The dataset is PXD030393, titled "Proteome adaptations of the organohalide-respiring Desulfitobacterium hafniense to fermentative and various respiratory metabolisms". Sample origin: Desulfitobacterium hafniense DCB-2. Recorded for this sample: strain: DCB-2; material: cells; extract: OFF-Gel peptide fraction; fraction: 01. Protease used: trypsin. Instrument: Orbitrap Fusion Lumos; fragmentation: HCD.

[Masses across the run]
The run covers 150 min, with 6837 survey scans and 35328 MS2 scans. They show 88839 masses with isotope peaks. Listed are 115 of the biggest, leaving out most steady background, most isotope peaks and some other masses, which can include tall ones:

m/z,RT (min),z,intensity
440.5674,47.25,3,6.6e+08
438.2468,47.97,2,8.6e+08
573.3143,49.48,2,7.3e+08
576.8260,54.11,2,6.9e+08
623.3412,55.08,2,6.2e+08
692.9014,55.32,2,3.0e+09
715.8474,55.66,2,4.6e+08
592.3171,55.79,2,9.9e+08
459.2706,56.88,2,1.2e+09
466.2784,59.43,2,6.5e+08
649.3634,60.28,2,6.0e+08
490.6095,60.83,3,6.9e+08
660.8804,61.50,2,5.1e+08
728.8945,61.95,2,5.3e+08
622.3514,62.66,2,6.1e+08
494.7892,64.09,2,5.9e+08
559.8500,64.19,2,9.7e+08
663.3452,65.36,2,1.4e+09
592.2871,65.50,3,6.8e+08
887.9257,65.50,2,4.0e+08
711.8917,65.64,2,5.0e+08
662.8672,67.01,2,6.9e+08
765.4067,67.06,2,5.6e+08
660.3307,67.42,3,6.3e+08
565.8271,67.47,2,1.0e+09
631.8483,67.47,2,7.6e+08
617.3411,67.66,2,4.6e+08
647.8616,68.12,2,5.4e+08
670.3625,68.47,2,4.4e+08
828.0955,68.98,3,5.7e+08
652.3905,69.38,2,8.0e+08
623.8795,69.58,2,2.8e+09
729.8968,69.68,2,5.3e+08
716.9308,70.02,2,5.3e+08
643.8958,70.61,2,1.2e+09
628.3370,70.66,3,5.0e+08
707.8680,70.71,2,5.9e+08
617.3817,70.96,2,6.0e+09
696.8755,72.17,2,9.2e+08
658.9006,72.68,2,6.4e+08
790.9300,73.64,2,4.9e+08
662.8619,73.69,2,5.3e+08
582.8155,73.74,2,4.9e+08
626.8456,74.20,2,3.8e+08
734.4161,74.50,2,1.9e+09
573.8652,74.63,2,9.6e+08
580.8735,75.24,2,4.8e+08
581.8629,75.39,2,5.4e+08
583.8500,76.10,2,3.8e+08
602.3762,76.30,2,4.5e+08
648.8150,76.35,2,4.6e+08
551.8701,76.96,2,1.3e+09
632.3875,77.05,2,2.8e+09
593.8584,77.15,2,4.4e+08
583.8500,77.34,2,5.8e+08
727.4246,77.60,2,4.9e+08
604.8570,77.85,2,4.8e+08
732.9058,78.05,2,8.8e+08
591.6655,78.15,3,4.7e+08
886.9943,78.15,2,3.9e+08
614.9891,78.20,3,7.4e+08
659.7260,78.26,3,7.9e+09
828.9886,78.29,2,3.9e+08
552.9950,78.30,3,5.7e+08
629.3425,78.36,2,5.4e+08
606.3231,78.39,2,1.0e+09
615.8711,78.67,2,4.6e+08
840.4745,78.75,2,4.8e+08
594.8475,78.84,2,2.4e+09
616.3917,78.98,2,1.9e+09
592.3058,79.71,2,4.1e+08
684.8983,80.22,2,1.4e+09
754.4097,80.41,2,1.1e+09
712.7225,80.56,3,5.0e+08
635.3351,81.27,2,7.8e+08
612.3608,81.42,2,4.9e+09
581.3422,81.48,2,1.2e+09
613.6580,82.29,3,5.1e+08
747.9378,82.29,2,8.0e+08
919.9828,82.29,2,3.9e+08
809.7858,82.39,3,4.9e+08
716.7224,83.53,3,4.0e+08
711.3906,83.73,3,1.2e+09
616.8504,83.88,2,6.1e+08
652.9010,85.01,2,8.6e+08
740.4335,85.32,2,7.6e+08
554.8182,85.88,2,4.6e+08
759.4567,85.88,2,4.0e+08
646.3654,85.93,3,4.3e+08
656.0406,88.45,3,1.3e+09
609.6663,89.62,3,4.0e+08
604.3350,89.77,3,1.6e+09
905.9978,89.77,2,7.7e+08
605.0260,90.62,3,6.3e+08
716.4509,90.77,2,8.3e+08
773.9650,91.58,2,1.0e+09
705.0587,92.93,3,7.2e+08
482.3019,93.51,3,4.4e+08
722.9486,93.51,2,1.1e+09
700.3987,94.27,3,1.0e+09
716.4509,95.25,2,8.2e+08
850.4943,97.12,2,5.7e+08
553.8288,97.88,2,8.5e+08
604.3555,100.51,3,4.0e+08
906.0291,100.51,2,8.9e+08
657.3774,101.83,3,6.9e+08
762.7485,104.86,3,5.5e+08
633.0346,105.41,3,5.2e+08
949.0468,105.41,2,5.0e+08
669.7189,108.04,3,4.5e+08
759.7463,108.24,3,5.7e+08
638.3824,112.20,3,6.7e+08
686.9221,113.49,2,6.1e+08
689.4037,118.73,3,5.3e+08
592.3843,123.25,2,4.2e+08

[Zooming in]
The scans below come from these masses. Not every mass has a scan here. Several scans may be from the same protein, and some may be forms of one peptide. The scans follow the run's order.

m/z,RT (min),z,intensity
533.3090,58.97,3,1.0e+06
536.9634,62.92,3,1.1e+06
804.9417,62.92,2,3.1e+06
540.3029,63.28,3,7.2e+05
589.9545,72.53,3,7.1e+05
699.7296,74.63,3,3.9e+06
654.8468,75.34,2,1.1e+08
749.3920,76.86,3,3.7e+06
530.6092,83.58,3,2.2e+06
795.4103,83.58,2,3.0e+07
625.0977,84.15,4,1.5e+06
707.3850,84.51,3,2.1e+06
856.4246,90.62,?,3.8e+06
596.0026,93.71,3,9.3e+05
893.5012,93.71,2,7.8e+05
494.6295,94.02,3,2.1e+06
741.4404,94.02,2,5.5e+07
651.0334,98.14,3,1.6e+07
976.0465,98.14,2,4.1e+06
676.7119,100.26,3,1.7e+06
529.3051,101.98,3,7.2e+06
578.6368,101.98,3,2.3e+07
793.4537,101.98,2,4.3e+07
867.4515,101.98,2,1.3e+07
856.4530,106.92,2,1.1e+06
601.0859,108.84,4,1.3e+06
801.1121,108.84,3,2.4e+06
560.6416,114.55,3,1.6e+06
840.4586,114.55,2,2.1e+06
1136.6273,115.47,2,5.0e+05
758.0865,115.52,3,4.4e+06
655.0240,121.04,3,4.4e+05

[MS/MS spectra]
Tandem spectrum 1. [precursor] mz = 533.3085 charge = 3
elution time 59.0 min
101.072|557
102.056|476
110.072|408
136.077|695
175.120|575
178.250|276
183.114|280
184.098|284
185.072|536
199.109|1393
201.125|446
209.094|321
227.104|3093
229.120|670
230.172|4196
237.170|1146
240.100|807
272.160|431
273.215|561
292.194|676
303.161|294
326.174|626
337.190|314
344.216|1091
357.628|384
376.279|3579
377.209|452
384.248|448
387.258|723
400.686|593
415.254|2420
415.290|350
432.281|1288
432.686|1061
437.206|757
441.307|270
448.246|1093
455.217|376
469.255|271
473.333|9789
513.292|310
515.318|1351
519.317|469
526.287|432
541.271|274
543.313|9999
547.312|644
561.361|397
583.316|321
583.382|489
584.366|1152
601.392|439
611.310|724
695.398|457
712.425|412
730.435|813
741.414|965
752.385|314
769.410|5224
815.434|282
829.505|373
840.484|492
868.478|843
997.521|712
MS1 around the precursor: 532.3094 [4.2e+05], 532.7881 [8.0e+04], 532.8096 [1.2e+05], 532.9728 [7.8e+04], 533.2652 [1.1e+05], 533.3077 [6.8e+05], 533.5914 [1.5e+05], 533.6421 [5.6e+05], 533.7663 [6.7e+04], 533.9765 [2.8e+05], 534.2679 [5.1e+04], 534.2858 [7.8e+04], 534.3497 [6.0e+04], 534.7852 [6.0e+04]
Peptide call: [TMT6plex]-NAQPEVEQPK[TMT6plex]
Confidence in the match: confident
Also possible: n/a
Protein: Uncharacterized protein (Dhaf_2584, B8FVA2)
Peak labels: {"543.313": "b3", "473.333": "y2", "769.410": "b5", "230.172": "cleaved tag", "376.279": "y1", "227.104": "int. PE", "415.254": "b2", "199.109": "int. PE-CO", "515.318": "a3", "584.366": "y3-NH3", "237.170": "y2 2+", "344.216": "b1", "741.414": "a5", "868.478": "b6", "730.435": "y4", "387.258": "a2", "997.521": "b7", "229.120": "int. EV", "326.174": "int. PEV", "101.072": "Q immonium", "840.484": "a6", "583.382": "y3-H2O", "102.056": "E immonium", "201.125": "int. EV-CO", "601.392": "y3", "526.287": "b3-NH3", "712.425": "y4-H2O", "455.217": "int. PEVE", "829.505": "y5", "209.094": "int. PE-H2O", "752.385": "b5-NH3"}

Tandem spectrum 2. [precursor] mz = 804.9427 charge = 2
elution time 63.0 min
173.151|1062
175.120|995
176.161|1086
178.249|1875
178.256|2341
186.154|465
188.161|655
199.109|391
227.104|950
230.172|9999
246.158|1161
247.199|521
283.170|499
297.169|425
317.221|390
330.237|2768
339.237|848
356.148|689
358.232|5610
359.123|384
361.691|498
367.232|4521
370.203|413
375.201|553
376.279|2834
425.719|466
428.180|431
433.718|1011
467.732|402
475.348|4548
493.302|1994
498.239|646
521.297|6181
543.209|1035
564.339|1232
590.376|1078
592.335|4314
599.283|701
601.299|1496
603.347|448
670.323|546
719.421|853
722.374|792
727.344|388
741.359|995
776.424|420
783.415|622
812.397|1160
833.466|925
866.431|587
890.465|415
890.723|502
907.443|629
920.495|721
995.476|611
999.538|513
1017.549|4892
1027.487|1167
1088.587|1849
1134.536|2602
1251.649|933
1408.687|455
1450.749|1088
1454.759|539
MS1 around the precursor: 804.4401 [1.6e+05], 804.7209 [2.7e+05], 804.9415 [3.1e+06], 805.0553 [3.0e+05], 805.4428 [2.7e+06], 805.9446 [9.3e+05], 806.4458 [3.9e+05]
Peptide call: [TMT6plex]-QYAPSNEDVK[TMT6plex]
Confidence in the match: confident
Also possible: n/a
Protein: Abortive phage infection protein C-terminal domain-containing protein (Dhaf_2826, B8FXD1)
Peak labels: {"230.172": "cleaved tag", "521.297": "b2", "358.232": "b1", "1017.549": "y7", "475.348": "y2", "592.335": "b3", "376.279": "y1", "330.237": "a1", "1134.536": "b8", "493.302": "a2", "1088.587": "y8", "564.339": "a3", "590.376": "y3", "543.209": "int. PSNED", "1251.649": "y9", "833.466": "y5", "719.421": "y4", "920.495": "y6", "999.538": "y7-H2O", "428.180": "int. PSNE", "776.424": "b5", "890.465": "b6", "359.123": "int. NED"}

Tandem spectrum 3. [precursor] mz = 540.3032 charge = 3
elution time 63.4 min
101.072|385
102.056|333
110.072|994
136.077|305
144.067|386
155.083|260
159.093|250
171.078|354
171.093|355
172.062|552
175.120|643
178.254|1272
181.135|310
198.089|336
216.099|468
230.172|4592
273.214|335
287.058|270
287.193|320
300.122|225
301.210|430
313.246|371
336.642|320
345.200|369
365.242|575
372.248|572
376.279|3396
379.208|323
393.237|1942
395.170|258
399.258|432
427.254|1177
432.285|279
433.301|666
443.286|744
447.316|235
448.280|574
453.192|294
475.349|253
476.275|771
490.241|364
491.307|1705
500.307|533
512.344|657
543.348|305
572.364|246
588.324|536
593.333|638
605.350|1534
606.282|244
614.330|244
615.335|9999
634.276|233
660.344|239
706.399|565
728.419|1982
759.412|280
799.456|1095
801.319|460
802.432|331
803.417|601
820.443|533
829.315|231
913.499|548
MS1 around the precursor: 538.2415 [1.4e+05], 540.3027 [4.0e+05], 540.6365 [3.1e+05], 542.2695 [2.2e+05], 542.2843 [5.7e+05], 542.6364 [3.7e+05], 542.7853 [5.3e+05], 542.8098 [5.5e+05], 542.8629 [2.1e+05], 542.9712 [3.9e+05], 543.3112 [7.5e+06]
Peptide call: [TMT6plex]-AAAGDLANTNDK[TMT6plex]
Confidence in the match: confident
Also possible: n/a
Protein: Transcriptional regulator, AraC family (Dhaf_3480, B8FQ37)
Peak labels: {"615.335": "b5", "230.172": "cleaved tag", "376.279": "y1", "728.419": "b6", "491.307": "y2", "605.350": "y3", "799.456": "b7", "443.286": "b3", "803.417": "y5-NH3", "372.248": "b2", "706.399": "y4", "913.499": "b8", "588.324": "y3-NH3", "500.307": "b4", "820.443": "y5", "216.099": "int. NT", "301.210": "b1", "198.089": "int. NT-H2O", "273.214": "a1", "802.432": "y5-H2O"}

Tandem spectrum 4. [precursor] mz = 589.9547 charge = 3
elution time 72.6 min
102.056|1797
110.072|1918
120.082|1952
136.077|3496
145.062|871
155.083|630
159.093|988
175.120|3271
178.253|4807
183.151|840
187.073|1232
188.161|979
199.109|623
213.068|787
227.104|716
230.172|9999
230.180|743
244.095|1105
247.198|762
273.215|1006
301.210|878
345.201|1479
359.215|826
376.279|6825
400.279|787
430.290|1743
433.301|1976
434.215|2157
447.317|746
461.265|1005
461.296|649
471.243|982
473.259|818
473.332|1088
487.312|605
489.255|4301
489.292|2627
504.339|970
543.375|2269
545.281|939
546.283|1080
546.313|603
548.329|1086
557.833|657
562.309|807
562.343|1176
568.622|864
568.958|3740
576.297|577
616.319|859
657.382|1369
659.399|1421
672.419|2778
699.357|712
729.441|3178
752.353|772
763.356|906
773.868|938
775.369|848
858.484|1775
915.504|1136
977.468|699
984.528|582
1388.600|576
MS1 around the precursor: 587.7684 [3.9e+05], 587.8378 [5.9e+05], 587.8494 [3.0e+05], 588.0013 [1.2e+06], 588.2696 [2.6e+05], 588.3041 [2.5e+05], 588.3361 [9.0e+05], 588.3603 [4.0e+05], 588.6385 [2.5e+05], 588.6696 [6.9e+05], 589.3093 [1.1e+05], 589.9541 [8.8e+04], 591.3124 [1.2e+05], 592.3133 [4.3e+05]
Peptide call: unassigned

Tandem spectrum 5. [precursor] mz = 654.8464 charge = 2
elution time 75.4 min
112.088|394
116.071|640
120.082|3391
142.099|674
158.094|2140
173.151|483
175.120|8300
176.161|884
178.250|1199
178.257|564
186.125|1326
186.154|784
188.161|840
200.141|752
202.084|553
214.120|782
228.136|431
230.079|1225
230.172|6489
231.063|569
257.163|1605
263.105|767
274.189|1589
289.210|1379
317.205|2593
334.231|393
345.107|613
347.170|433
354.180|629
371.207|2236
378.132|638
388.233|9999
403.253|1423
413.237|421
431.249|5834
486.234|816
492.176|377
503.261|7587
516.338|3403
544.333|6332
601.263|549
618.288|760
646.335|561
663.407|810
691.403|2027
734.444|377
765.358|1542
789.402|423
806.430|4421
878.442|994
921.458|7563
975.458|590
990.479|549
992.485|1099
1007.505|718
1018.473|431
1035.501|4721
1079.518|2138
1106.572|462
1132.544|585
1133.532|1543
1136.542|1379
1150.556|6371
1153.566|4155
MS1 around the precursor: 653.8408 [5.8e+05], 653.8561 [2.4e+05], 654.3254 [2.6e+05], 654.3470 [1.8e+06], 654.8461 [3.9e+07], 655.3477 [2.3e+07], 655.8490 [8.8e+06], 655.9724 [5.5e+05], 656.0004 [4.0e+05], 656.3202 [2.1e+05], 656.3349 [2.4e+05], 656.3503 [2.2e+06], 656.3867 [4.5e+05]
Peptide call: [TMT6plex]-SNLFDDNVR
Confidence in the match: confident
Also possible: n/a
Protein: Abortive phage infection protein C-terminal domain-containing protein (Dhaf_2826, B8FXD1)
Peak labels: {"388.233": "y3", "175.120": "y1", "503.261": "y4", "921.458": "b6", "230.172": "cleaved tag", "544.333": "b3", "431.249": "b2", "1035.501": "b7", "806.430": "b5", "516.338": "a3", "120.082": "F immonium", "317.205": "b1", "371.207": "y3-NH3", "158.094": "y1-NH3", "691.403": "b4", "257.163": "y2-NH3", "274.189": "y2", "765.358": "y6", "403.253": "a2", "289.210": "a1", "186.125": "int. NV-CO", "230.079": "int. DN", "992.485": "y8", "878.442": "y7", "486.234": "y4-NH3", "663.407": "a4", "214.120": "int. NV", "263.105": "int. FD", "618.288": "y5", "200.141": "int. NL-CO", "1007.505": "a7", "378.132": "int. FDD", "345.107": "int. DDN", "975.458": "y8-NH3", "231.063": "int. DD", "646.335": "precursor-NH3 2+", "202.084": "int. DN-CO", "601.263": "y5-NH3", "1018.473": "b7-NH3", "228.136": "int. NL", "789.402": "b5-NH3", "413.237": "b2-H2O", "112.088": "R-NH3 immonium", "492.176": "int. FDDN"}

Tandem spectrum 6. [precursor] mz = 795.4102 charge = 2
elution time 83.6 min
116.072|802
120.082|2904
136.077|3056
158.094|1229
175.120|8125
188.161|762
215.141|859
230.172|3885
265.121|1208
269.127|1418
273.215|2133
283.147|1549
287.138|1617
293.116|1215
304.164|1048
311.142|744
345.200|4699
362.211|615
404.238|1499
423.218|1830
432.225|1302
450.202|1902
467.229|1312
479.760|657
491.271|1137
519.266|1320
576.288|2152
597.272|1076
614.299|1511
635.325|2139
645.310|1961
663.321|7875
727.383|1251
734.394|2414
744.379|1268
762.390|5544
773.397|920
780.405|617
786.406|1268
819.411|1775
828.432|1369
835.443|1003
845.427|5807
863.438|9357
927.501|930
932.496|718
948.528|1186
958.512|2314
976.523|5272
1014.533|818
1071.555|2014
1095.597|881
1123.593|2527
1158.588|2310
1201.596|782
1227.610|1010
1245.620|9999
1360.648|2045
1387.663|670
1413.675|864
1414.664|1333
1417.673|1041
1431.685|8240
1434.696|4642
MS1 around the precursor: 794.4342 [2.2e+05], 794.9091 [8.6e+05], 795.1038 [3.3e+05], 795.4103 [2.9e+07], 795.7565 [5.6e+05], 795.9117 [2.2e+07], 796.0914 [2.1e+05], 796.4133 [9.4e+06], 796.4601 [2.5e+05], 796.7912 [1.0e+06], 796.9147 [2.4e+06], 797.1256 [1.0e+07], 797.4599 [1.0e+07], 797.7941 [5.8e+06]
Peptide call: [TMT6plex]-DSSGSVTLFYER
Confidence in the match: confident
Also possible: n/a
Protein: Abortive phage infection protein C-terminal domain-containing protein (Dhaf_2826, B8FXD1)
Peak labels: {"1245.620": "y11", "863.438": "b7", "175.120": "y1", "663.321": "b5", "845.427": "b7-H2O", "762.390": "b6", "976.523": "b8", "345.200": "b1", "230.172": "cleaved tag", "136.077": "Y immonium", "120.082": "F immonium", "1123.593": "b9", "734.394": "a6", "958.512": "b8-H2O", "1158.588": "y10", "576.288": "b4", "635.325": "a5", "1071.555": "y9", "645.310": "b5-H2O", "450.202": "y3-NH3", "287.138": "y2-NH3", "283.147": "int. FY-CO", "614.299": "y4", "404.238": "a2", "828.432": "y6", "519.266": "b3", "467.229": "y3", "744.379": "b6-H2O", "786.406": "precursor-H2O 2+", "727.383": "y5", "158.094": "y1-NH3", "293.116": "int. YE", "265.121": "int. YE-CO", "948.528": "a8", "491.271": "a3", "597.272": "y4-NH3", "304.164": "y2", "1227.610": "y11-H2O", "835.443": "a7", "927.501": "y7", "1095.597": "a9", "215.141": "int. TL", "1014.533": "y8", "311.142": "int. FY", "362.211": "int. TLF"}

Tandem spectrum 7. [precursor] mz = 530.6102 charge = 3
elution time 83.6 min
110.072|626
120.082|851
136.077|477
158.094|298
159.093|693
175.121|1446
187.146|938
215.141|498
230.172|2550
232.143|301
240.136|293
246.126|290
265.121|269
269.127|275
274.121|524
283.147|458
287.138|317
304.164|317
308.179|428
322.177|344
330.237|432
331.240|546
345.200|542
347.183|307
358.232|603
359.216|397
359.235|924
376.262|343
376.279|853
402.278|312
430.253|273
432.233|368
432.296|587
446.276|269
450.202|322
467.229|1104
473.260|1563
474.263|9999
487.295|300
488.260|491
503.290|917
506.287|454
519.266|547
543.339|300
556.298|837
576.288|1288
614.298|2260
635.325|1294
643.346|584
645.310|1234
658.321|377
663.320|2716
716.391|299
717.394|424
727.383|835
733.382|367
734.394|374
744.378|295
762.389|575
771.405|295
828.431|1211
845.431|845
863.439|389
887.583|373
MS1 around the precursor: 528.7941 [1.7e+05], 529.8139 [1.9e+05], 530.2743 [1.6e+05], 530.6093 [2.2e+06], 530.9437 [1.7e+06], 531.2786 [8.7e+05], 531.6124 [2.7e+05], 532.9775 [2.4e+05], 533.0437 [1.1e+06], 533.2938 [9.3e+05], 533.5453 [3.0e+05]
Same neutral mass as scan 6, at another charge and at about the same time. The peaks in common include that scan's b6, b7, y1, y2, y3, y4, y5 and y6.
Peptide call: [TMT6plex]-DSSGSVTLFYER
Confidence in the match: confident
Also possible: n/a
Protein: Abortive phage infection protein C-terminal domain-containing protein (Dhaf_2826, B8FXD1)
Peak labels: {"663.320": "b5", "230.172": "cleaved tag", "614.298": "y4", "175.121": "y1", "635.325": "a5", "576.288": "b4", "645.310": "b5-H2O", "828.431": "y6", "467.229": "y3", "120.082": "F immonium", "845.431": "b7-H2O", "727.383": "y5", "762.389": "b6", "519.266": "b3", "345.200": "b1", "136.077": "Y immonium", "863.439": "b7", "734.394": "a6", "432.233": "b2", "450.202": "y3-NH3", "287.138": "y2-NH3", "304.164": "y2", "158.094": "y1-NH3", "744.378": "b6-H2O"}

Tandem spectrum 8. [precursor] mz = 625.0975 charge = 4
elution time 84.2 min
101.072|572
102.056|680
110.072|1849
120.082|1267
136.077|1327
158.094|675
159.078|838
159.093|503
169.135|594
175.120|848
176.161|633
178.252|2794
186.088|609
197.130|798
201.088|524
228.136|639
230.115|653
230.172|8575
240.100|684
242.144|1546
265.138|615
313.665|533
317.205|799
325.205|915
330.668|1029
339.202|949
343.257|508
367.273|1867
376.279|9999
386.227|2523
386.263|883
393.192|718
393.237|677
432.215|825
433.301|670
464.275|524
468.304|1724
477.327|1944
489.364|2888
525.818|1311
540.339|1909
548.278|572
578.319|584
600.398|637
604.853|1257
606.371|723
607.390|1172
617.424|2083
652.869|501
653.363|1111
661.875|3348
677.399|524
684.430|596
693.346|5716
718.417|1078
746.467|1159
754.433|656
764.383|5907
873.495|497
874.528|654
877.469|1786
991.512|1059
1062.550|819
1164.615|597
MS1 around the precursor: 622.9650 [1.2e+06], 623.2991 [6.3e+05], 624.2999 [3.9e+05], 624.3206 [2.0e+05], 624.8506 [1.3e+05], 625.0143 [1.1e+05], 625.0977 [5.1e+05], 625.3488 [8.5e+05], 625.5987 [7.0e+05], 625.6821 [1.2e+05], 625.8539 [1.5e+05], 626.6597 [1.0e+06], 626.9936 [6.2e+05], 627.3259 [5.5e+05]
Peptide call: [TMT6plex]-YANDALNAINSADSDK[TMT6plex]K[TMT6plex]
Confidence in the match: confident
Also possible: n/a
Protein: Abortive phage infection protein C-terminal domain-containing protein (Dhaf_2826, B8FXD1)
Peak labels: {"376.279": "y1", "230.172": "cleaved tag", "764.383": "b5", "693.346": "b4", "661.875": "y8 2+", "367.273": "y2 2+", "877.469": "b6", "468.304": "y4 2+", "136.077": "Y immonium", "525.818": "y5 2+", "604.853": "y7 2+", "653.363": "y8-NH3 2+", "718.417": "y9 2+", "991.512": "b7", "159.078": "int. SA", "1062.550": "b8", "393.237": "b1", "158.094": "int. AN-CO", "228.136": "int. LN", "186.088": "int. AN", "578.319": "b3", "464.275": "b2", "652.869": "y8-H2O 2+"}

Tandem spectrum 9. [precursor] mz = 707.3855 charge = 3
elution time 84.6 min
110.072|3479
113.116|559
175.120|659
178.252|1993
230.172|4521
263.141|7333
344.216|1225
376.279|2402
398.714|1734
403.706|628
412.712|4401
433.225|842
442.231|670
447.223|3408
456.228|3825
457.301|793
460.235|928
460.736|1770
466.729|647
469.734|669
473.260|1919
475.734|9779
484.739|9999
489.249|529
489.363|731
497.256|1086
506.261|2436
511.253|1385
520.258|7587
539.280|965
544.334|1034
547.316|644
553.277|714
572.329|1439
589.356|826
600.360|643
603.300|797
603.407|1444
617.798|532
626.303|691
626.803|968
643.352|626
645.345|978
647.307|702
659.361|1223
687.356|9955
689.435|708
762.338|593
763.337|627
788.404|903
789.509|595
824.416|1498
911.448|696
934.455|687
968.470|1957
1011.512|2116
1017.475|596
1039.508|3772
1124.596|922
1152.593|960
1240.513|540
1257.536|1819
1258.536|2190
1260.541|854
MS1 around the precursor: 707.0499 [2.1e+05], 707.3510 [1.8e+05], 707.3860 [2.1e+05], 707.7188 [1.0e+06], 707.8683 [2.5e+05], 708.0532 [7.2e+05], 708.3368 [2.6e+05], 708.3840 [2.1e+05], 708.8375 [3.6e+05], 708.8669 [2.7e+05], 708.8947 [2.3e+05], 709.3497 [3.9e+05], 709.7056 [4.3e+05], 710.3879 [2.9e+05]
Peptide call: [TMT6plex]-NISDENDNSLSVNLK[TMT6plex]
Confidence in the match: fairly confident
Also possible: n/a
Protein: Abortive phage infection protein C-terminal domain-containing protein (Dhaf_2826, B8FXD1)
Peak labels: {"230.172": "cleaved tag", "376.279": "y1", "603.407": "y3", "344.216": "b1", "659.361": "b4", "544.334": "b3", "788.404": "b5", "457.301": "b2", "489.363": "y2", "1017.475": "b7", "789.509": "y5"}

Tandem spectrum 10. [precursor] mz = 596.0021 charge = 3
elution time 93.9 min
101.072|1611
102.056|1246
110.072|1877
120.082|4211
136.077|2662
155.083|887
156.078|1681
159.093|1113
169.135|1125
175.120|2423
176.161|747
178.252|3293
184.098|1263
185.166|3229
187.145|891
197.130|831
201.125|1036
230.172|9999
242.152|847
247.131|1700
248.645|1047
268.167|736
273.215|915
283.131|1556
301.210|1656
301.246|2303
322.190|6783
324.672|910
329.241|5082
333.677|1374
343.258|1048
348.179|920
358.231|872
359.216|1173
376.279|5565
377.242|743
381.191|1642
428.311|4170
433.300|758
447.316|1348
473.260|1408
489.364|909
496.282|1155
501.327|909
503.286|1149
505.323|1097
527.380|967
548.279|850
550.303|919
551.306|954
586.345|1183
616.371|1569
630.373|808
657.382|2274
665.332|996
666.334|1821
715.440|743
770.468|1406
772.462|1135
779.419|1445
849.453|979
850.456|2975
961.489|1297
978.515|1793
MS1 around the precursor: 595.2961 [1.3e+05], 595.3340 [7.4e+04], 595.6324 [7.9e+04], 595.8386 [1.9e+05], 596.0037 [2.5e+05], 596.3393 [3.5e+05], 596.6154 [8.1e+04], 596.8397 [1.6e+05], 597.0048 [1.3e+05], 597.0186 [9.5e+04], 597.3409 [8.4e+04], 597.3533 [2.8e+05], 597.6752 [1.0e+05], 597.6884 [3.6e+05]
Peptide call: [TMT6plex]-QDIALFNSYEK[TMT6plex]
Confidence in the match: confident
Also possible: n/a
Protein: Abortive phage infection protein C-terminal domain-containing protein (Dhaf_2826, B8FXD1)
Peak labels: {"230.172": "cleaved tag", "376.279": "y1", "120.082": "F immonium", "136.077": "Y immonium", "657.382": "b4", "101.072": "Q immonium", "473.260": "b2", "770.468": "b5", "102.056": "E immonium", "586.345": "b3", "505.323": "y2", "358.231": "b1"}

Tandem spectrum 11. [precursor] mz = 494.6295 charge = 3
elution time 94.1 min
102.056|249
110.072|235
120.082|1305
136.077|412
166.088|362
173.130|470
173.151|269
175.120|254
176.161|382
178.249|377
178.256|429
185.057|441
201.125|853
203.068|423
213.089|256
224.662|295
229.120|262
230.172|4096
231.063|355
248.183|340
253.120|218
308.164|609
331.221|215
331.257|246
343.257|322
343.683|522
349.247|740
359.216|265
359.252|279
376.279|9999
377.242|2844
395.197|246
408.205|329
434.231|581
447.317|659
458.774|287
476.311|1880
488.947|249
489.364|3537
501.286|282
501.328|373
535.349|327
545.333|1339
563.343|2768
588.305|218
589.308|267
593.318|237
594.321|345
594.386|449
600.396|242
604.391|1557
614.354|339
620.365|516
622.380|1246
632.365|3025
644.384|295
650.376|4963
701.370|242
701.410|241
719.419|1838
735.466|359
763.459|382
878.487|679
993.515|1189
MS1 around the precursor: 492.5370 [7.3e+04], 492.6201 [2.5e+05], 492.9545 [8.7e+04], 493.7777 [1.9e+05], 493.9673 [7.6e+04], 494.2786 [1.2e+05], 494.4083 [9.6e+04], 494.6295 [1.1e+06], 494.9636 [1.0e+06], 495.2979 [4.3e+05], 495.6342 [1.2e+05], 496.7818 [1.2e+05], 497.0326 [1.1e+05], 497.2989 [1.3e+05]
Peptide call: [TMT6plex]-FVSSIDDIK[TMT6plex]
Confidence in the match: confident
Also possible: n/a
Protein: Abortive phage infection protein C-terminal domain-containing protein (Dhaf_2826, B8FXD1)
Peak labels: {"376.279": "y1", "650.376": "b4", "230.172": "cleaved tag", "489.364": "y2", "632.365": "b4-H2O", "377.242": "b1", "563.343": "b3", "476.311": "b2", "719.419": "y4", "604.391": "y3", "545.333": "b3-H2O", "120.082": "F immonium", "622.380": "a4", "993.515": "b7", "201.125": "int. SI", "349.247": "a1", "878.487": "b6", "173.130": "int. SI-CO", "203.068": "int. DD-CO", "763.459": "b5", "735.466": "a5", "231.063": "int. DD", "535.349": "a3", "359.252": "y1-NH3", "229.120": "int. ID", "701.410": "y4-H2O"}

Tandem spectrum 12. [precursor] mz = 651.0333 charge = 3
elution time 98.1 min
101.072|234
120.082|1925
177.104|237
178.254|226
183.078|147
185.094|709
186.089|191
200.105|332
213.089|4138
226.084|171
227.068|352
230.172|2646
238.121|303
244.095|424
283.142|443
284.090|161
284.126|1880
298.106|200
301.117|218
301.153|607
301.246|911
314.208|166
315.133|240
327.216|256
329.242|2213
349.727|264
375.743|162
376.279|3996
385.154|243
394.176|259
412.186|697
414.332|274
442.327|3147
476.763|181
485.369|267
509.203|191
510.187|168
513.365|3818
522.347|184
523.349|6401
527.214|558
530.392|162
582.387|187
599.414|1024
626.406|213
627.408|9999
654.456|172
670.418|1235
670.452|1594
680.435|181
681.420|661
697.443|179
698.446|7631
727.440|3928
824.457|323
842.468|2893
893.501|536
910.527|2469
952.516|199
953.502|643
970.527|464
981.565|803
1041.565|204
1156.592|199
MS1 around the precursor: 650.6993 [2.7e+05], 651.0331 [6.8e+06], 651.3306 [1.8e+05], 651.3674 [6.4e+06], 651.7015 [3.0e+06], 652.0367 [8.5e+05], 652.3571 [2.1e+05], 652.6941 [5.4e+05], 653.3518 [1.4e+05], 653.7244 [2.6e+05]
Peptide call: [TMT6plex]-VLANAPDAQDGFFK[TMT6plex]
Confidence in the match: confident
Also possible: n/a
Protein: Aspartyl/glutamyl-tRNA(Asn/Gln) amidotransferase subunit C (gatC, B8FP45)
Peak labels: {"627.408": "b4", "698.446": "b5", "523.349": "y2", "213.089": "int. PD", "376.279": "y1", "727.440": "y4", "513.365": "b3", "442.327": "b2", "842.468": "y5", "230.172": "cleaved tag", "910.527": "b7", "329.242": "b1", "120.082": "F immonium", "284.126": "int. APD", "670.452": "a5", "670.418": "y3", "599.414": "a4", "301.246": "a1", "981.565": "b8", "185.094": "int. PD-CO", "412.186": "int. PDAQ", "681.420": "b5-NH3", "953.502": "y6-NH3", "527.214": "int. PDAQD", "893.501": "b7-NH3", "970.527": "y6", "283.142": "int. NAP", "244.095": "int. QD", "200.105": "int. AQ", "824.457": "y5-H2O", "414.332": "a2", "485.369": "a3", "315.133": "int. DAQ", "101.072": "Q immonium", "301.117": "int. QDG", "1041.565": "y7", "952.516": "y6-H2O", "1156.592": "y8", "186.089": "int. AN", "476.763": "y6-H2O 2+", "680.435": "b5-H2O"}

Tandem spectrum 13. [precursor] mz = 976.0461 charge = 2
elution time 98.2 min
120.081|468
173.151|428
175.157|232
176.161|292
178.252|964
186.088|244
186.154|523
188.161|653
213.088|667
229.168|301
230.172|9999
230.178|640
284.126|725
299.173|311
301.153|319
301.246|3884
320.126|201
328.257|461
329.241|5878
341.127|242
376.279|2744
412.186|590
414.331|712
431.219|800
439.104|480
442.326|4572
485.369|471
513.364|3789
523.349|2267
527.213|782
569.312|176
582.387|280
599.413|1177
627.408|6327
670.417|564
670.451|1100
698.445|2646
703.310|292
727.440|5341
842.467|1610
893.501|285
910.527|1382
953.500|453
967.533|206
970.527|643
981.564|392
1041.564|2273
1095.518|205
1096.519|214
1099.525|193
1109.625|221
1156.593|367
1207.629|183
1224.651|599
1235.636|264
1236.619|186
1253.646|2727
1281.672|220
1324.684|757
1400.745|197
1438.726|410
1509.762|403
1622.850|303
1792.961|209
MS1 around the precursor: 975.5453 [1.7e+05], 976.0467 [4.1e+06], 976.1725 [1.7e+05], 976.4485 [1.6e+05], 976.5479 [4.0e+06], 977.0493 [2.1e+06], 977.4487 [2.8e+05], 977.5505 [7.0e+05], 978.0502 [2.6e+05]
Same neutral mass as scan 12, in a different charge state and at about the same time. The peaks in common include scan 12's y1, y2, y3, y4, y5, y6, y7 and y8.
Peptide call: [TMT6plex]-VLANAPDAQDGFFK[TMT6plex]
Confidence in the match: confident
Also possible: n/a
Protein: Aspartyl/glutamyl-tRNA(Asn/Gln) amidotransferase subunit C (gatC, B8FP45)
Peak labels: {"230.172": "cleaved tag", "627.408": "b4", "329.241": "b1", "727.440": "y4", "442.326": "b2", "301.246": "a1", "513.364": "b3", "376.279": "y1", "1253.646": "y9", "698.445": "b5", "1041.564": "y7", "523.349": "y2", "842.467": "y5", "910.527": "b7", "599.413": "a4", "670.451": "a5", "527.213": "int. PDAQD", "1324.684": "y10", "284.126": "int. APD", "414.331": "a2", "213.088": "int. PD", "970.527": "y6", "1224.651": "b10", "412.186": "int. PDAQ", "670.417": "y3", "485.369": "a3", "120.081": "F immonium", "953.500": "y6-NH3", "1438.726": "y11", "1509.762": "y12", "981.564": "b8", "1156.593": "y8", "299.173": "int. LAN", "1622.850": "y13", "893.501": "b7-NH3", "1235.636": "y9-H2O", "186.088": "int. AN", "1109.625": "b9", "1281.672": "b11", "967.533": "precursor-NH3 2+", "320.126": "int. DGF", "1236.619": "y9-NH3", "1207.629": "b10-NH3"}

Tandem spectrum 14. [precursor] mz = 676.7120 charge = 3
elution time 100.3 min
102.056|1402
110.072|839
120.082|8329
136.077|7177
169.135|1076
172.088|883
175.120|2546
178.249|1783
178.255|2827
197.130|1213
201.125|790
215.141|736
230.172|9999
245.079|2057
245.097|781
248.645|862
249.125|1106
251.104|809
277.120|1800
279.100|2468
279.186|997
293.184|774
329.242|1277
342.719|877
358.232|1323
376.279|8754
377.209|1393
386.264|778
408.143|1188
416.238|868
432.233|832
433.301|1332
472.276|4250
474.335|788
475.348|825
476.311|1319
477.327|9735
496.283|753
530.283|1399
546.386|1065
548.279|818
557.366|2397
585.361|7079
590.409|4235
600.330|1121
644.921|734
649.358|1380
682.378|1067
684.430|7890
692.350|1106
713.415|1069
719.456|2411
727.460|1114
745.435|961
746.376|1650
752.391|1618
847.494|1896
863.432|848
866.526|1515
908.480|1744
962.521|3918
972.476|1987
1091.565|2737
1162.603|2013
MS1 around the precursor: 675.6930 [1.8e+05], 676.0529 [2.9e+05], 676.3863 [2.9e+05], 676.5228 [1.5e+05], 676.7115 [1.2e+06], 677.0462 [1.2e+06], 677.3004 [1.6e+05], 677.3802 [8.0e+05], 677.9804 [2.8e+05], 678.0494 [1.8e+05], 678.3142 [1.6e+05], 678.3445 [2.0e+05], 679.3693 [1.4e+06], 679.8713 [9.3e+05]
Peptide call: [TMT6plex]-QNIVYDEAFEITK[TMT6plex]
Confidence in the match: confident
Also possible: n/a
Protein: Abortive phage infection protein C-terminal domain-containing protein (Dhaf_2826, B8FXD1)
Peak labels: {"230.172": "cleaved tag", "477.327": "y2", "376.279": "y1", "120.082": "F immonium", "684.430": "b4", "136.077": "Y immonium", "585.361": "b3", "472.276": "b2", "590.409": "y3", "962.521": "b6", "1091.565": "b7", "279.100": "int. YD", "719.456": "y4", "557.366": "a3", "245.079": "int. DE", "1162.603": "b8", "847.494": "b5", "277.120": "int. FE", "866.526": "y5", "102.056": "E immonium", "358.232": "b1", "197.130": "int. IT-H2O", "408.143": "int. YDE", "249.125": "int. FE-CO", "251.104": "int. YD-CO", "215.141": "int. IT"}

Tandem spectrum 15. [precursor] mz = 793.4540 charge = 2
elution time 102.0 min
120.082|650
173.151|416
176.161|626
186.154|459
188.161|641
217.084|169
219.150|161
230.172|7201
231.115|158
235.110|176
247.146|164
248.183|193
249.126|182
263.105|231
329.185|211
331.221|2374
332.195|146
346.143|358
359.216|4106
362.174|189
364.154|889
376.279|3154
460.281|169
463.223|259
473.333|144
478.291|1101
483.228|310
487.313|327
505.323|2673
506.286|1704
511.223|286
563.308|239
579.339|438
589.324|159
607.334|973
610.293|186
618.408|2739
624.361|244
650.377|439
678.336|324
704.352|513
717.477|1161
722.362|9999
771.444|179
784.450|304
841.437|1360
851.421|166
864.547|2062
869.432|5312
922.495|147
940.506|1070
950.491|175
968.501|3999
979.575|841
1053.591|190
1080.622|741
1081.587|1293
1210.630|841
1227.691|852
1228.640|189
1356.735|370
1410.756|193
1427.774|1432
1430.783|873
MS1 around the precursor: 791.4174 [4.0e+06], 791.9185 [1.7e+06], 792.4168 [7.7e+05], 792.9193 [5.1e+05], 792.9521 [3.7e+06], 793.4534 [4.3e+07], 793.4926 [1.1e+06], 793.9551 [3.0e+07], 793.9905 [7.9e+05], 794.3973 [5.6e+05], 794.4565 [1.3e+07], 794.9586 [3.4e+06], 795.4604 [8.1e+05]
Peptide call: [TMT6plex]-EFTDFVIEK[TMT6plex]
Confidence in the match: confident
Also possible: n/a
Protein: Abortive phage infection protein C-terminal domain-containing protein (Dhaf_2826, B8FXD1)
Peak labels: {"722.362": "b4", "230.172": "cleaved tag", "869.432": "b5", "359.216": "b1", "968.501": "b6", "376.279": "y1", "618.408": "y3", "505.323": "y2", "331.221": "a1", "864.547": "y5", "506.286": "b2", "841.437": "a5", "1081.587": "b7", "717.477": "y4", "478.291": "a2", "940.506": "a6", "607.334": "b3", "364.154": "int. FTD", "1227.691": "y8", "979.575": "y6", "1210.630": "b8", "1080.622": "y7", "120.082": "F immonium", "704.352": "b4-H2O", "579.339": "a3", "346.143": "int. FTD-H2O", "487.313": "y2-H2O", "784.450": "precursor-H2O 2+", "511.223": "int. FTDF", "463.223": "int. TDFV", "263.105": "int. DF", "1053.591": "a7", "362.174": "int. DFV", "249.126": "int. FT", "235.110": "int. DF-CO", "950.491": "b6-H2O", "217.084": "int. TD", "851.421": "b5-H2O", "247.146": "int. FV", "219.150": "int. FV-CO", "589.324": "b3-H2O", "231.115": "int. FT-H2O"}

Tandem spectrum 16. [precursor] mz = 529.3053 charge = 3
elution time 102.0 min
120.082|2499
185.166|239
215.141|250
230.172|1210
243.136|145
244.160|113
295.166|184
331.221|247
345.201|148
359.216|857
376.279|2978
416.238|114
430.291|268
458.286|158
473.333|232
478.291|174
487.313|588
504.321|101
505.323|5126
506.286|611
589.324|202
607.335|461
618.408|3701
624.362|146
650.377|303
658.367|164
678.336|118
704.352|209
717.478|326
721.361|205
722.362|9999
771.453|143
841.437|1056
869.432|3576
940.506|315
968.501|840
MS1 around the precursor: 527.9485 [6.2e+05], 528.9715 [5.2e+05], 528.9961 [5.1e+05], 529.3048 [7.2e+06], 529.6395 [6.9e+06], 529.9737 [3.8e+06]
Same neutral mass as scan 15, at another charge and at about the same time. Shared peaks include that scan's b3, b4, b5, b6, y1, y2, y3 and y4.
Peptide call: [TMT6plex]-EFTDFVIEK[TMT6plex]
Confidence in the match: confident
Also possible: n/a
Protein: Abortive phage infection protein C-terminal domain-containing protein (Dhaf_2826, B8FXD1)
Peak labels: {"722.362": "b4", "505.323": "y2", "618.408": "y3", "869.432": "b5", "376.279": "y1", "120.082": "F immonium", "230.172": "cleaved tag", "841.437": "a5", "359.216": "b1", "968.501": "b6", "506.286": "b2", "487.313": "y2-H2O", "607.335": "b3", "717.478": "y4", "940.506": "a6", "215.141": "int. IE-CO", "331.221": "a1", "704.352": "b4-H2O", "589.324": "b3-H2O", "478.291": "a2", "243.136": "int. IE", "244.160": "y2-H2O 2+"}

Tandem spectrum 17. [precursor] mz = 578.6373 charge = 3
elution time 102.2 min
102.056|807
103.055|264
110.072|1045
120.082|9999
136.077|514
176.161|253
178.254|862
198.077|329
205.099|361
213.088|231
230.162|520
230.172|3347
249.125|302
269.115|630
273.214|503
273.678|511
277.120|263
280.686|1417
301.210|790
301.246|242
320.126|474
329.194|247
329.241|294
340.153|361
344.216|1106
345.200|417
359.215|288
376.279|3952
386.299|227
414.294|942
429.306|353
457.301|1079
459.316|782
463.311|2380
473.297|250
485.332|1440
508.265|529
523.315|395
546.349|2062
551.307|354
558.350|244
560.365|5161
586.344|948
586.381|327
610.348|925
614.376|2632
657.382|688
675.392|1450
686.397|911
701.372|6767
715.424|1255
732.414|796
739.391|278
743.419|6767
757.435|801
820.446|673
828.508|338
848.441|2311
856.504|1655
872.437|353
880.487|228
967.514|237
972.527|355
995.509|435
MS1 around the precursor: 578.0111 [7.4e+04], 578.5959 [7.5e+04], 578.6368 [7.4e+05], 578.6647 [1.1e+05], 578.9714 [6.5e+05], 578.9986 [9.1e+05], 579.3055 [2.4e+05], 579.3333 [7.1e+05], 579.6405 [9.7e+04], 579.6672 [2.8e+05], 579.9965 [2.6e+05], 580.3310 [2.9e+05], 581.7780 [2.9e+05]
Peptide call: [TMT6plex]-NLEDFFESM[Oxidation]K[TMT6plex]
Confidence in the match: confident
Also possible: n/a
Protein: Abortive phage infection protein C-terminal domain-containing protein (Dhaf_2826, B8FXD1)
Peak labels: {"120.082": "F immonium", "701.372": "b4", "376.279": "y1", "230.172": "cleaved tag", "848.441": "b5", "546.349": "y3-CH4SO", "344.216": "b1", "457.301": "b2", "586.344": "b3", "610.348": "y3", "102.056": "E immonium", "459.316": "y2-CH4SO", "820.446": "a5", "508.265": "y6-H2O 2+", "995.509": "b6", "523.315": "y2", "429.306": "a2", "739.391": "y4", "558.350": "a3", "967.514": "a6"}
Looks chimeric with: [TMT6plex]-ALAEEIFGDPSK[TMT6plex], 3+, precursor 579.00. Ions: b2 414.294, y2 463.311, b3 485.332, y3 560.365, b4 614.376, y4 675.392, y5 732.414, b5 743.419, b6 856.504

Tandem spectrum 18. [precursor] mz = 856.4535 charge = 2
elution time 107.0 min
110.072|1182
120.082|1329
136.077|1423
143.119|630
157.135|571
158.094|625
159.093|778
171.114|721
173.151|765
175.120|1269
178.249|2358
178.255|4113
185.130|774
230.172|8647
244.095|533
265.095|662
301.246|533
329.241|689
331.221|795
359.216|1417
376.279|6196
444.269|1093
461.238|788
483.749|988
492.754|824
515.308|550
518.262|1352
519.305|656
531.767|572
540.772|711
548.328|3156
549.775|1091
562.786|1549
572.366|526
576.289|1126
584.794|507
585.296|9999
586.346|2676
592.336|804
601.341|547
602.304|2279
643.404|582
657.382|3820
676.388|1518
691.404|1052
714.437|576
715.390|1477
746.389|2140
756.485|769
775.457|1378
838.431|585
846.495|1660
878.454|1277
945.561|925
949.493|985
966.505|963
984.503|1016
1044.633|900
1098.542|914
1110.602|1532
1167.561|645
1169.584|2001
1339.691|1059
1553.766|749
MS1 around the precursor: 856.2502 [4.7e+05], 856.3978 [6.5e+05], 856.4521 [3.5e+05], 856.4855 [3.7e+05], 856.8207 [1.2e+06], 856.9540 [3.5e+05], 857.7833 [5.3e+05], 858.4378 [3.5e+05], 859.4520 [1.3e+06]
Peptide call: [TMT6plex]-EQDIYAW[Dioxidation]IGSLR
Confidence in the match: fairly confident
Also possible: n/a
Protein: Tryptophan synthase alpha chain (trpA, B8FVH7)
Peak labels: {"230.172": "cleaved tag", "602.304": "b3", "746.389": "y6-NH3", "1110.602": "y9", "715.390": "b4", "136.077": "Y immonium", "359.216": "b1", "878.454": "b5", "175.120": "y1", "949.493": "b6", "331.221": "a1", "159.093": "W immonium", "1167.561": "b7", "158.094": "y1-NH3"}

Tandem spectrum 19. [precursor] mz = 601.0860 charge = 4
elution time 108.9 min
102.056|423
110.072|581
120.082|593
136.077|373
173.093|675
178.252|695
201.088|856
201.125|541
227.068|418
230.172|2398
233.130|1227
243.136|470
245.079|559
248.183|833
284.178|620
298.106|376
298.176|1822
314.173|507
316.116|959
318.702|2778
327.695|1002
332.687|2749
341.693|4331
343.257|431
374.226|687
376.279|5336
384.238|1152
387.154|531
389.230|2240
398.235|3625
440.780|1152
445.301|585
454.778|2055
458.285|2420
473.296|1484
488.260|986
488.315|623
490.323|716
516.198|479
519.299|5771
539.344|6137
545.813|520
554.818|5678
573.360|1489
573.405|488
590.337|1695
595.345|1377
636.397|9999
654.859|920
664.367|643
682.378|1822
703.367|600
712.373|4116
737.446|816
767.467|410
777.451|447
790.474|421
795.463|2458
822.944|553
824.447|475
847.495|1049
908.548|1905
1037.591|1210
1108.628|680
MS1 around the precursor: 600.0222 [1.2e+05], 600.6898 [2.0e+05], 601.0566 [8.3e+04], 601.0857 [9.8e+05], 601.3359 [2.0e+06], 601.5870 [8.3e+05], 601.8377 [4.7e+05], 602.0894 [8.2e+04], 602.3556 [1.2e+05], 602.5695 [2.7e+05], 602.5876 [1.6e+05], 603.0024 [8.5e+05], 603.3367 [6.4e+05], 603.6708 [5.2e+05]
Peptide call: [TMT6plex]-IDHSLIEAAEDLGATPYK[TMT6plex]
Confidence in the match: confident
Also possible: n/a
Protein: Binding-protein-dependent transport systems inner membrane component (Dhaf_2581, B8FV99)
Peak labels: {"636.397": "y3", "539.344": "y2", "519.299": "b7 2+", "554.818": "b8 2+", "376.279": "y1", "341.693": "b4 2+", "712.373": "b11 2+", "398.235": "b5 2+", "318.702": "y3 2+", "332.687": "b4-H2O 2+", "795.463": "b5", "458.285": "b2", "230.172": "cleaved tag", "389.230": "b5-H2O 2+", "454.778": "b6 2+", "908.548": "b6", "298.176": "b3 2+", "682.378": "b4", "590.337": "b9 2+", "595.345": "b3", "1037.591": "b7", "847.495": "y6-H2O", "316.116": "int. AED", "654.859": "b10 2+", "201.088": "int. EA", "737.446": "y4", "1108.628": "b8", "173.093": "int. AT", "664.367": "b4-H2O", "703.367": "b11-H2O 2+", "110.072": "H immonium", "245.079": "int. ED", "201.125": "int. SL", "387.154": "int. AAED", "545.813": "b8-H2O 2+", "314.173": "int. IEA", "243.136": "int. IE", "777.451": "b5-H2O", "343.257": "b1", "102.056": "E immonium", "790.474": "y5-H2O", "227.068": "int. ED-H2O", "767.467": "a5", "298.106": "int. AED-H2O", "136.077": "Y immonium"}

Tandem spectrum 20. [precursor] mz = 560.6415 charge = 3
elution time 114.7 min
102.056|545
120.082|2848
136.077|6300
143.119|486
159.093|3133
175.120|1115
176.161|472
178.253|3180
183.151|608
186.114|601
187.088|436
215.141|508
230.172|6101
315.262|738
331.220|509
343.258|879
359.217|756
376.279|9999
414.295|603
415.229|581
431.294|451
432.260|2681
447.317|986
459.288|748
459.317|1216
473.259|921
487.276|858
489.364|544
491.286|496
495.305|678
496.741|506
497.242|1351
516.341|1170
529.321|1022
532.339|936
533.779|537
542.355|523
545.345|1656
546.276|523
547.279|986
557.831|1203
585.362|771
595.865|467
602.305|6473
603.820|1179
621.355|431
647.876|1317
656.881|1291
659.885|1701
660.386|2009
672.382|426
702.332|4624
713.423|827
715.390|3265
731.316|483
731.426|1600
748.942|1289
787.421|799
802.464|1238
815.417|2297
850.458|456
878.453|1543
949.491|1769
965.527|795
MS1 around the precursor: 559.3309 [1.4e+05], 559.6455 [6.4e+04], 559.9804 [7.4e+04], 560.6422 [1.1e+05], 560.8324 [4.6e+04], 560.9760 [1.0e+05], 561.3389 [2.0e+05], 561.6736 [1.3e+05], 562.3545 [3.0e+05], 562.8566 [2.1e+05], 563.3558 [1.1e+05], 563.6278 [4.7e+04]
Compared with scan 18, this peptide measures about 31.99 Da lighter. The peaks in common include that scan's b1, b3, b4, b5, b6 and y1.
Peptide call: [TMT6plex]-EQDIYAWIGSLR
Confidence in the match: confident
Also possible: n/a
Protein: Tryptophan synthase alpha chain (trpA, B8FVH7)
Peak labels: {"602.305": "b3", "136.077": "Y immonium", "230.172": "cleaved tag", "715.390": "b4", "159.093": "W immonium", "432.260": "y4", "949.491": "b6", "545.345": "y5", "731.426": "y6", "878.453": "b5", "802.464": "y7", "175.120": "y1", "487.276": "b2", "965.527": "y8", "359.217": "b1", "415.229": "y4-NH3", "102.056": "E immonium", "331.220": "a1", "850.458": "a5"}

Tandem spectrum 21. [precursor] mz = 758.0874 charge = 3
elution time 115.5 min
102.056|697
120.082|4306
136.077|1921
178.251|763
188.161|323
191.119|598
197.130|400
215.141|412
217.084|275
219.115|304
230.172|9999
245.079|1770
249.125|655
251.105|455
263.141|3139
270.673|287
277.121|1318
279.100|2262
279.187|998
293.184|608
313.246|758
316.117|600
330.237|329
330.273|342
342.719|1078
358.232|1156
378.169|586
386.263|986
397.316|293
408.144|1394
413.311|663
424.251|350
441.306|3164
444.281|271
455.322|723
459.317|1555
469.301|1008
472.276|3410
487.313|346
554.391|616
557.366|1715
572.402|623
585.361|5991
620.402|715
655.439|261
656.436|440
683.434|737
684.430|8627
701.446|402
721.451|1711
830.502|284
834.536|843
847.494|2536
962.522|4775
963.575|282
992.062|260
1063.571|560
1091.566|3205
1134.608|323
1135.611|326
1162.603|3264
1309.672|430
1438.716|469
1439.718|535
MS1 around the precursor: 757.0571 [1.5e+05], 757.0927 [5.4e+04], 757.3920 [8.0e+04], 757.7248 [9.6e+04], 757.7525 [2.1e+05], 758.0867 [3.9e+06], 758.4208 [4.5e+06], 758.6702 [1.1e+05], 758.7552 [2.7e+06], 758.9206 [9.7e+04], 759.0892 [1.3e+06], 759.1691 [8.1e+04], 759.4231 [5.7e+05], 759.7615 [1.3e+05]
Relative to scan 14, the neutral mass is about 244.13 Da heavier. Recurring here: that scan's b1, b2, b3, b4, b5, b6, b7 and b8. Shifted by that mass: that scan's y1 to 620.402 (y3 here), y2 to 721.451 (y4 here), y3 to 834.536 (y5 here), y4 to 963.575 (y6 here).
Peptide call: [TMT6plex]-QNIVYDEAFEITK[TMT6plex]PF
Confidence in the match: confident
Also possible: n/a
Protein: Abortive phage infection protein C-terminal domain-containing protein (Dhaf_2826, B8FXD1)
Peak labels: {"230.172": "cleaved tag", "684.430": "b4", "585.361": "b3", "962.522": "b6", "120.082": "F immonium", "472.276": "b2", "1162.603": "b8", "1091.566": "b7", "441.306": "int. TK[TMT6plex]-H2O", "263.141": "y2", "847.494": "b5", "279.100": "int. YD", "136.077": "Y immonium", "245.079": "int. DE", "557.366": "a3", "721.451": "y4", "459.317": "int. TK[TMT6plex]", "408.144": "int. YDE", "277.121": "int. FE", "358.232": "b1", "834.536": "y5", "455.322": "int. K[TMT6plex]P", "620.402": "y3", "102.056": "E immonium", "249.125": "int. FE-CO", "572.402": "int. ITK[TMT6plex]", "554.391": "int. ITK[TMT6plex]-H2O", "316.117": "int. DEA", "191.119": "int. AF-CO", "378.169": "int. VYD", "1063.571": "a7", "1439.718": "b10 13C", "1438.716": "b10", "251.105": "int. YD-CO", "656.436": "a4", "1309.672": "b9", "215.141": "int. IT", "701.446": "int. EITK[TMT6plex]", "197.130": "int. IT-H2O", "330.237": "a1", "1135.611": "a8 13C", "1134.608": "a8", "219.115": "int. AF", "963.575": "y6", "217.084": "int. DE-CO", "444.281": "a2"}

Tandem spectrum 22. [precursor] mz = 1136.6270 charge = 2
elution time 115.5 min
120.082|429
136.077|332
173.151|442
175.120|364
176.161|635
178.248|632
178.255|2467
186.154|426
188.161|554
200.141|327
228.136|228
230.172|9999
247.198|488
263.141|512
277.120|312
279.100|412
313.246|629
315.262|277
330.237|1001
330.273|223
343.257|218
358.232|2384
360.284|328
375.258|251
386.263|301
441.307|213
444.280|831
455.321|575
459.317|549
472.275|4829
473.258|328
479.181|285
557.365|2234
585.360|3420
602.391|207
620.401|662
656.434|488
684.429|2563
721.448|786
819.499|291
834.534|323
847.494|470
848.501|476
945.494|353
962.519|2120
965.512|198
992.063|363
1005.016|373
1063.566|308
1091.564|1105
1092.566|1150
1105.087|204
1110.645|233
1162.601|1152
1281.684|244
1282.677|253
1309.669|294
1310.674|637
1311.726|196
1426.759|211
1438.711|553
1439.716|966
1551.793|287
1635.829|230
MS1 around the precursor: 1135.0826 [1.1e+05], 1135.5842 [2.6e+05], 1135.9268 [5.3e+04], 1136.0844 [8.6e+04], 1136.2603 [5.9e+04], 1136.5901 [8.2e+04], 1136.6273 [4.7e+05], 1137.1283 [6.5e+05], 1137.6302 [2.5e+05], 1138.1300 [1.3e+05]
Same neutral mass as scan 21, at another charge and at about the same time. Shared peaks include that scan's b7, b8, b9, b10, y2, y3, y4 and y5.
Peptide call: [TMT6plex]-QNIVYDEAFEITK[TMT6plex]PF
Confidence in the match: confident
Also possible: n/a
Protein: Abortive phage infection protein C-terminal domain-containing protein (Dhaf_2826, B8FXD1)
Peak labels: {"230.172": "cleaved tag", "472.275": "b2", "585.360": "b3", "684.429": "b4", "358.232": "b1", "557.365": "a3", "962.519": "b6", "1162.601": "b8", "1092.566": "b7 13C", "1091.564": "b7", "330.237": "a1", "1439.716": "b10 13C", "444.280": "a2", "721.448": "y4", "620.401": "y3", "455.321": "int. K[TMT6plex]P", "1438.711": "b10", "459.317": "int. TK[TMT6plex]", "263.141": "y2", "656.434": "a4", "848.501": "b5 13C", "847.494": "b5", "120.082": "F immonium", "279.100": "int. YD", "945.494": "b6-NH3", "136.077": "Y immonium", "200.141": "int. NI-CO", "834.534": "y5", "277.120": "int. FE", "1063.566": "a7", "1309.669": "b9", "819.499": "a5", "1551.793": "b11", "479.181": "int. YDEA", "1110.645": "y7", "1635.829": "b12-NH3", "228.136": "int. NI", "441.307": "int. TK[TMT6plex]-H2O", "602.391": "y3-H2O"}

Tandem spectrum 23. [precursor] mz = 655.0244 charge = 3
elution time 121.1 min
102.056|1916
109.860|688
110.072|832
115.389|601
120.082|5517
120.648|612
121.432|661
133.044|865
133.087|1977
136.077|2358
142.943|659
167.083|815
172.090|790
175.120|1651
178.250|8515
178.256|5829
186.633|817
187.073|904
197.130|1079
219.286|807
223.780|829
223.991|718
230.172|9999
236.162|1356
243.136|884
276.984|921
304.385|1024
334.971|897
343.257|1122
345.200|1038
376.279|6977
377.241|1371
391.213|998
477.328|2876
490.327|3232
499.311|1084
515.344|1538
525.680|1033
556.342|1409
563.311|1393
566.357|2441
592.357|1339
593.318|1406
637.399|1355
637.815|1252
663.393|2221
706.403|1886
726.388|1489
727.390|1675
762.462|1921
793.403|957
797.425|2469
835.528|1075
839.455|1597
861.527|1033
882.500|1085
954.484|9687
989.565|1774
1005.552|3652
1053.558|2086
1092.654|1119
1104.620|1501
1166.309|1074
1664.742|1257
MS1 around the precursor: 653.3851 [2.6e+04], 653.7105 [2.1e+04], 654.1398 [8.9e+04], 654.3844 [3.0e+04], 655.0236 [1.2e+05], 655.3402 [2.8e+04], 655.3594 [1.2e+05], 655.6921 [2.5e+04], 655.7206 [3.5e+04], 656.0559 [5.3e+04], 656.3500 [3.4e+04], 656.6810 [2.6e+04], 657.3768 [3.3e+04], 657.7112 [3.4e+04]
Peptide call: [TMT6plex]-FLFSDDVIAC[Carbamidomethyl]W[Trp->Kynurenin]K[TMT6plex]
Confidence in the match: fairly confident
Also possible: n/a
Protein: Abortive phage infection protein C-terminal domain-containing protein (Dhaf_2826, B8FXD1)
Peak labels: {"230.172": "cleaved tag", "954.484": "b6", "376.279": "y1", "120.082": "F immonium", "490.327": "b2", "797.425": "y4", "566.357": "y2", "1053.558": "b7", "839.455": "b5", "726.388": "y3", "377.241": "b1", "637.399": "b3", "133.044": "C(cam) immonium"}

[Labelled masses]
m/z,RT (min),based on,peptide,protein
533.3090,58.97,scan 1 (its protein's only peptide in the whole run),[TMT6plex]-NAQPEVEQPK[TMT6plex],Uncharacterized protein (B8FVA2) (rests on one peptide)
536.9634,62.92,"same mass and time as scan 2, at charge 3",[TMT6plex]-QYAPSNEDVK[TMT6plex],Abortive phage infection protein C-terminal domain-containing protein (B8FXD1)
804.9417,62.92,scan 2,[TMT6plex]-QYAPSNEDVK[TMT6plex],Abortive phage infection protein C-terminal domain-containing protein (B8FXD1)
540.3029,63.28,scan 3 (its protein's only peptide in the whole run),[TMT6plex]-AAAGDLANTNDK[TMT6plex],"Transcriptional regulator, AraC family (B8FQ37) (rests on one peptide)"
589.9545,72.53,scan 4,unlabelled,-
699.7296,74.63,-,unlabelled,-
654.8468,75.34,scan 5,[TMT6plex]-SNLFDDNVR,Abortive phage infection protein C-terminal domain-containing protein (B8FXD1)
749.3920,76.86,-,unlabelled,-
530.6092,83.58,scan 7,[TMT6plex]-DSSGSVTLFYER,Abortive phage infection protein C-terminal domain-containing protein (B8FXD1)
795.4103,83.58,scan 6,[TMT6plex]-DSSGSVTLFYER,Abortive phage infection protein C-terminal domain-containing protein (B8FXD1)
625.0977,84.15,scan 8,[TMT6plex]-YANDALNAINSADSDK[TMT6plex]K[TMT6plex],Abortive phage infection protein C-terminal domain-containing protein (B8FXD1)
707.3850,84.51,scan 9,[TMT6plex]-NISDENDNSLSVNLK[TMT6plex],Abortive phage infection protein C-terminal domain-containing protein (B8FXD1)
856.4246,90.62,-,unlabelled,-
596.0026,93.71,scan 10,[TMT6plex]-QDIALFNSYEK[TMT6plex],Abortive phage infection protein C-terminal domain-containing protein (B8FXD1)
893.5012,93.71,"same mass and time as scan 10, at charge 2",[TMT6plex]-QDIALFNSYEK[TMT6plex],Abortive phage infection protein C-terminal domain-containing protein (B8FXD1)
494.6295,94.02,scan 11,[TMT6plex]-FVSSIDDIK[TMT6plex],Abortive phage infection protein C-terminal domain-containing protein (B8FXD1)
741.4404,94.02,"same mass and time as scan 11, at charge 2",[TMT6plex]-FVSSIDDIK[TMT6plex],Abortive phage infection protein C-terminal domain-containing protein (B8FXD1)
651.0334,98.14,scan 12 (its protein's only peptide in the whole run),[TMT6plex]-VLANAPDAQDGFFK[TMT6plex],gatC (rests on one peptide)
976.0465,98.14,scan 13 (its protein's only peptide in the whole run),[TMT6plex]-VLANAPDAQDGFFK[TMT6plex],gatC (rests on one peptide)
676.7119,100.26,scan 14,[TMT6plex]-QNIVYDEAFEITK[TMT6plex],Abortive phage infection protein C-terminal domain-containing protein (B8FXD1)
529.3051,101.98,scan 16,[TMT6plex]-EFTDFVIEK[TMT6plex],Abortive phage infection protein C-terminal domain-containing protein (B8FXD1)
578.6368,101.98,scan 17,[TMT6plex]-NLEDFFESM[Oxidation]K[TMT6plex],Abortive phage infection protein C-terminal domain-containing protein (B8FXD1)
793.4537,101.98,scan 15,[TMT6plex]-EFTDFVIEK[TMT6plex],Abortive phage infection protein C-terminal domain-containing protein (B8FXD1)
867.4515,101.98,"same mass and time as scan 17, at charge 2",[TMT6plex]-NLEDFFESM[Oxidation]K[TMT6plex],Abortive phage infection protein C-terminal domain-containing protein (B8FXD1)
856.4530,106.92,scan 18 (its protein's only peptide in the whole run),[TMT6plex]-EQDIYAW[Dioxidation]IGSLR,trpA (rests on one peptide)
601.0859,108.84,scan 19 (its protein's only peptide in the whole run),[TMT6plex]-IDHSLIEAAEDLGATPYK[TMT6plex],Binding-protein-dependent transport systems inner membrane component (B8FV99) (rests on one peptide)
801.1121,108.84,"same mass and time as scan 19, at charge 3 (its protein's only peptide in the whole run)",[TMT6plex]-IDHSLIEAAEDLGATPYK[TMT6plex],Binding-protein-dependent transport systems inner membrane component (B8FV99) (rests on one peptide)
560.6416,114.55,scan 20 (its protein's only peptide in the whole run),[TMT6plex]-EQDIYAWIGSLR,trpA (rests on one peptide)
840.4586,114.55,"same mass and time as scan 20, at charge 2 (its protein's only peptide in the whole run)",[TMT6plex]-EQDIYAWIGSLR,trpA (rests on one peptide)
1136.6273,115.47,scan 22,[TMT6plex]-QNIVYDEAFEITK[TMT6plex]PF,Abortive phage infection protein C-terminal domain-containing protein (B8FXD1)
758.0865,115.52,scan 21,[TMT6plex]-QNIVYDEAFEITK[TMT6plex]PF,Abortive phage infection protein C-terminal domain-containing protein (B8FXD1)
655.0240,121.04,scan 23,[TMT6plex]-FLFSDDVIAC[Carbamidomethyl]W[Trp->Kynurenin]K[TMT6plex],Abortive phage infection protein C-terminal domain-containing protein (B8FXD1)

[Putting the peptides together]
- Scans 2, 5, 6, 7, 8, 9, 10, 11, 14, 15, 16, 17, 21, 22 and 23: 12 peptides of Abortive phage infection protein C-terminal domain-containing protein (Dhaf_2826, B8FXD1). These scans cover residues 76-84, 128-137, 145-156, 186-196, 209-223, 262-270, 369-383, 386-407, 521-537 and 569-577 of its 659 residues.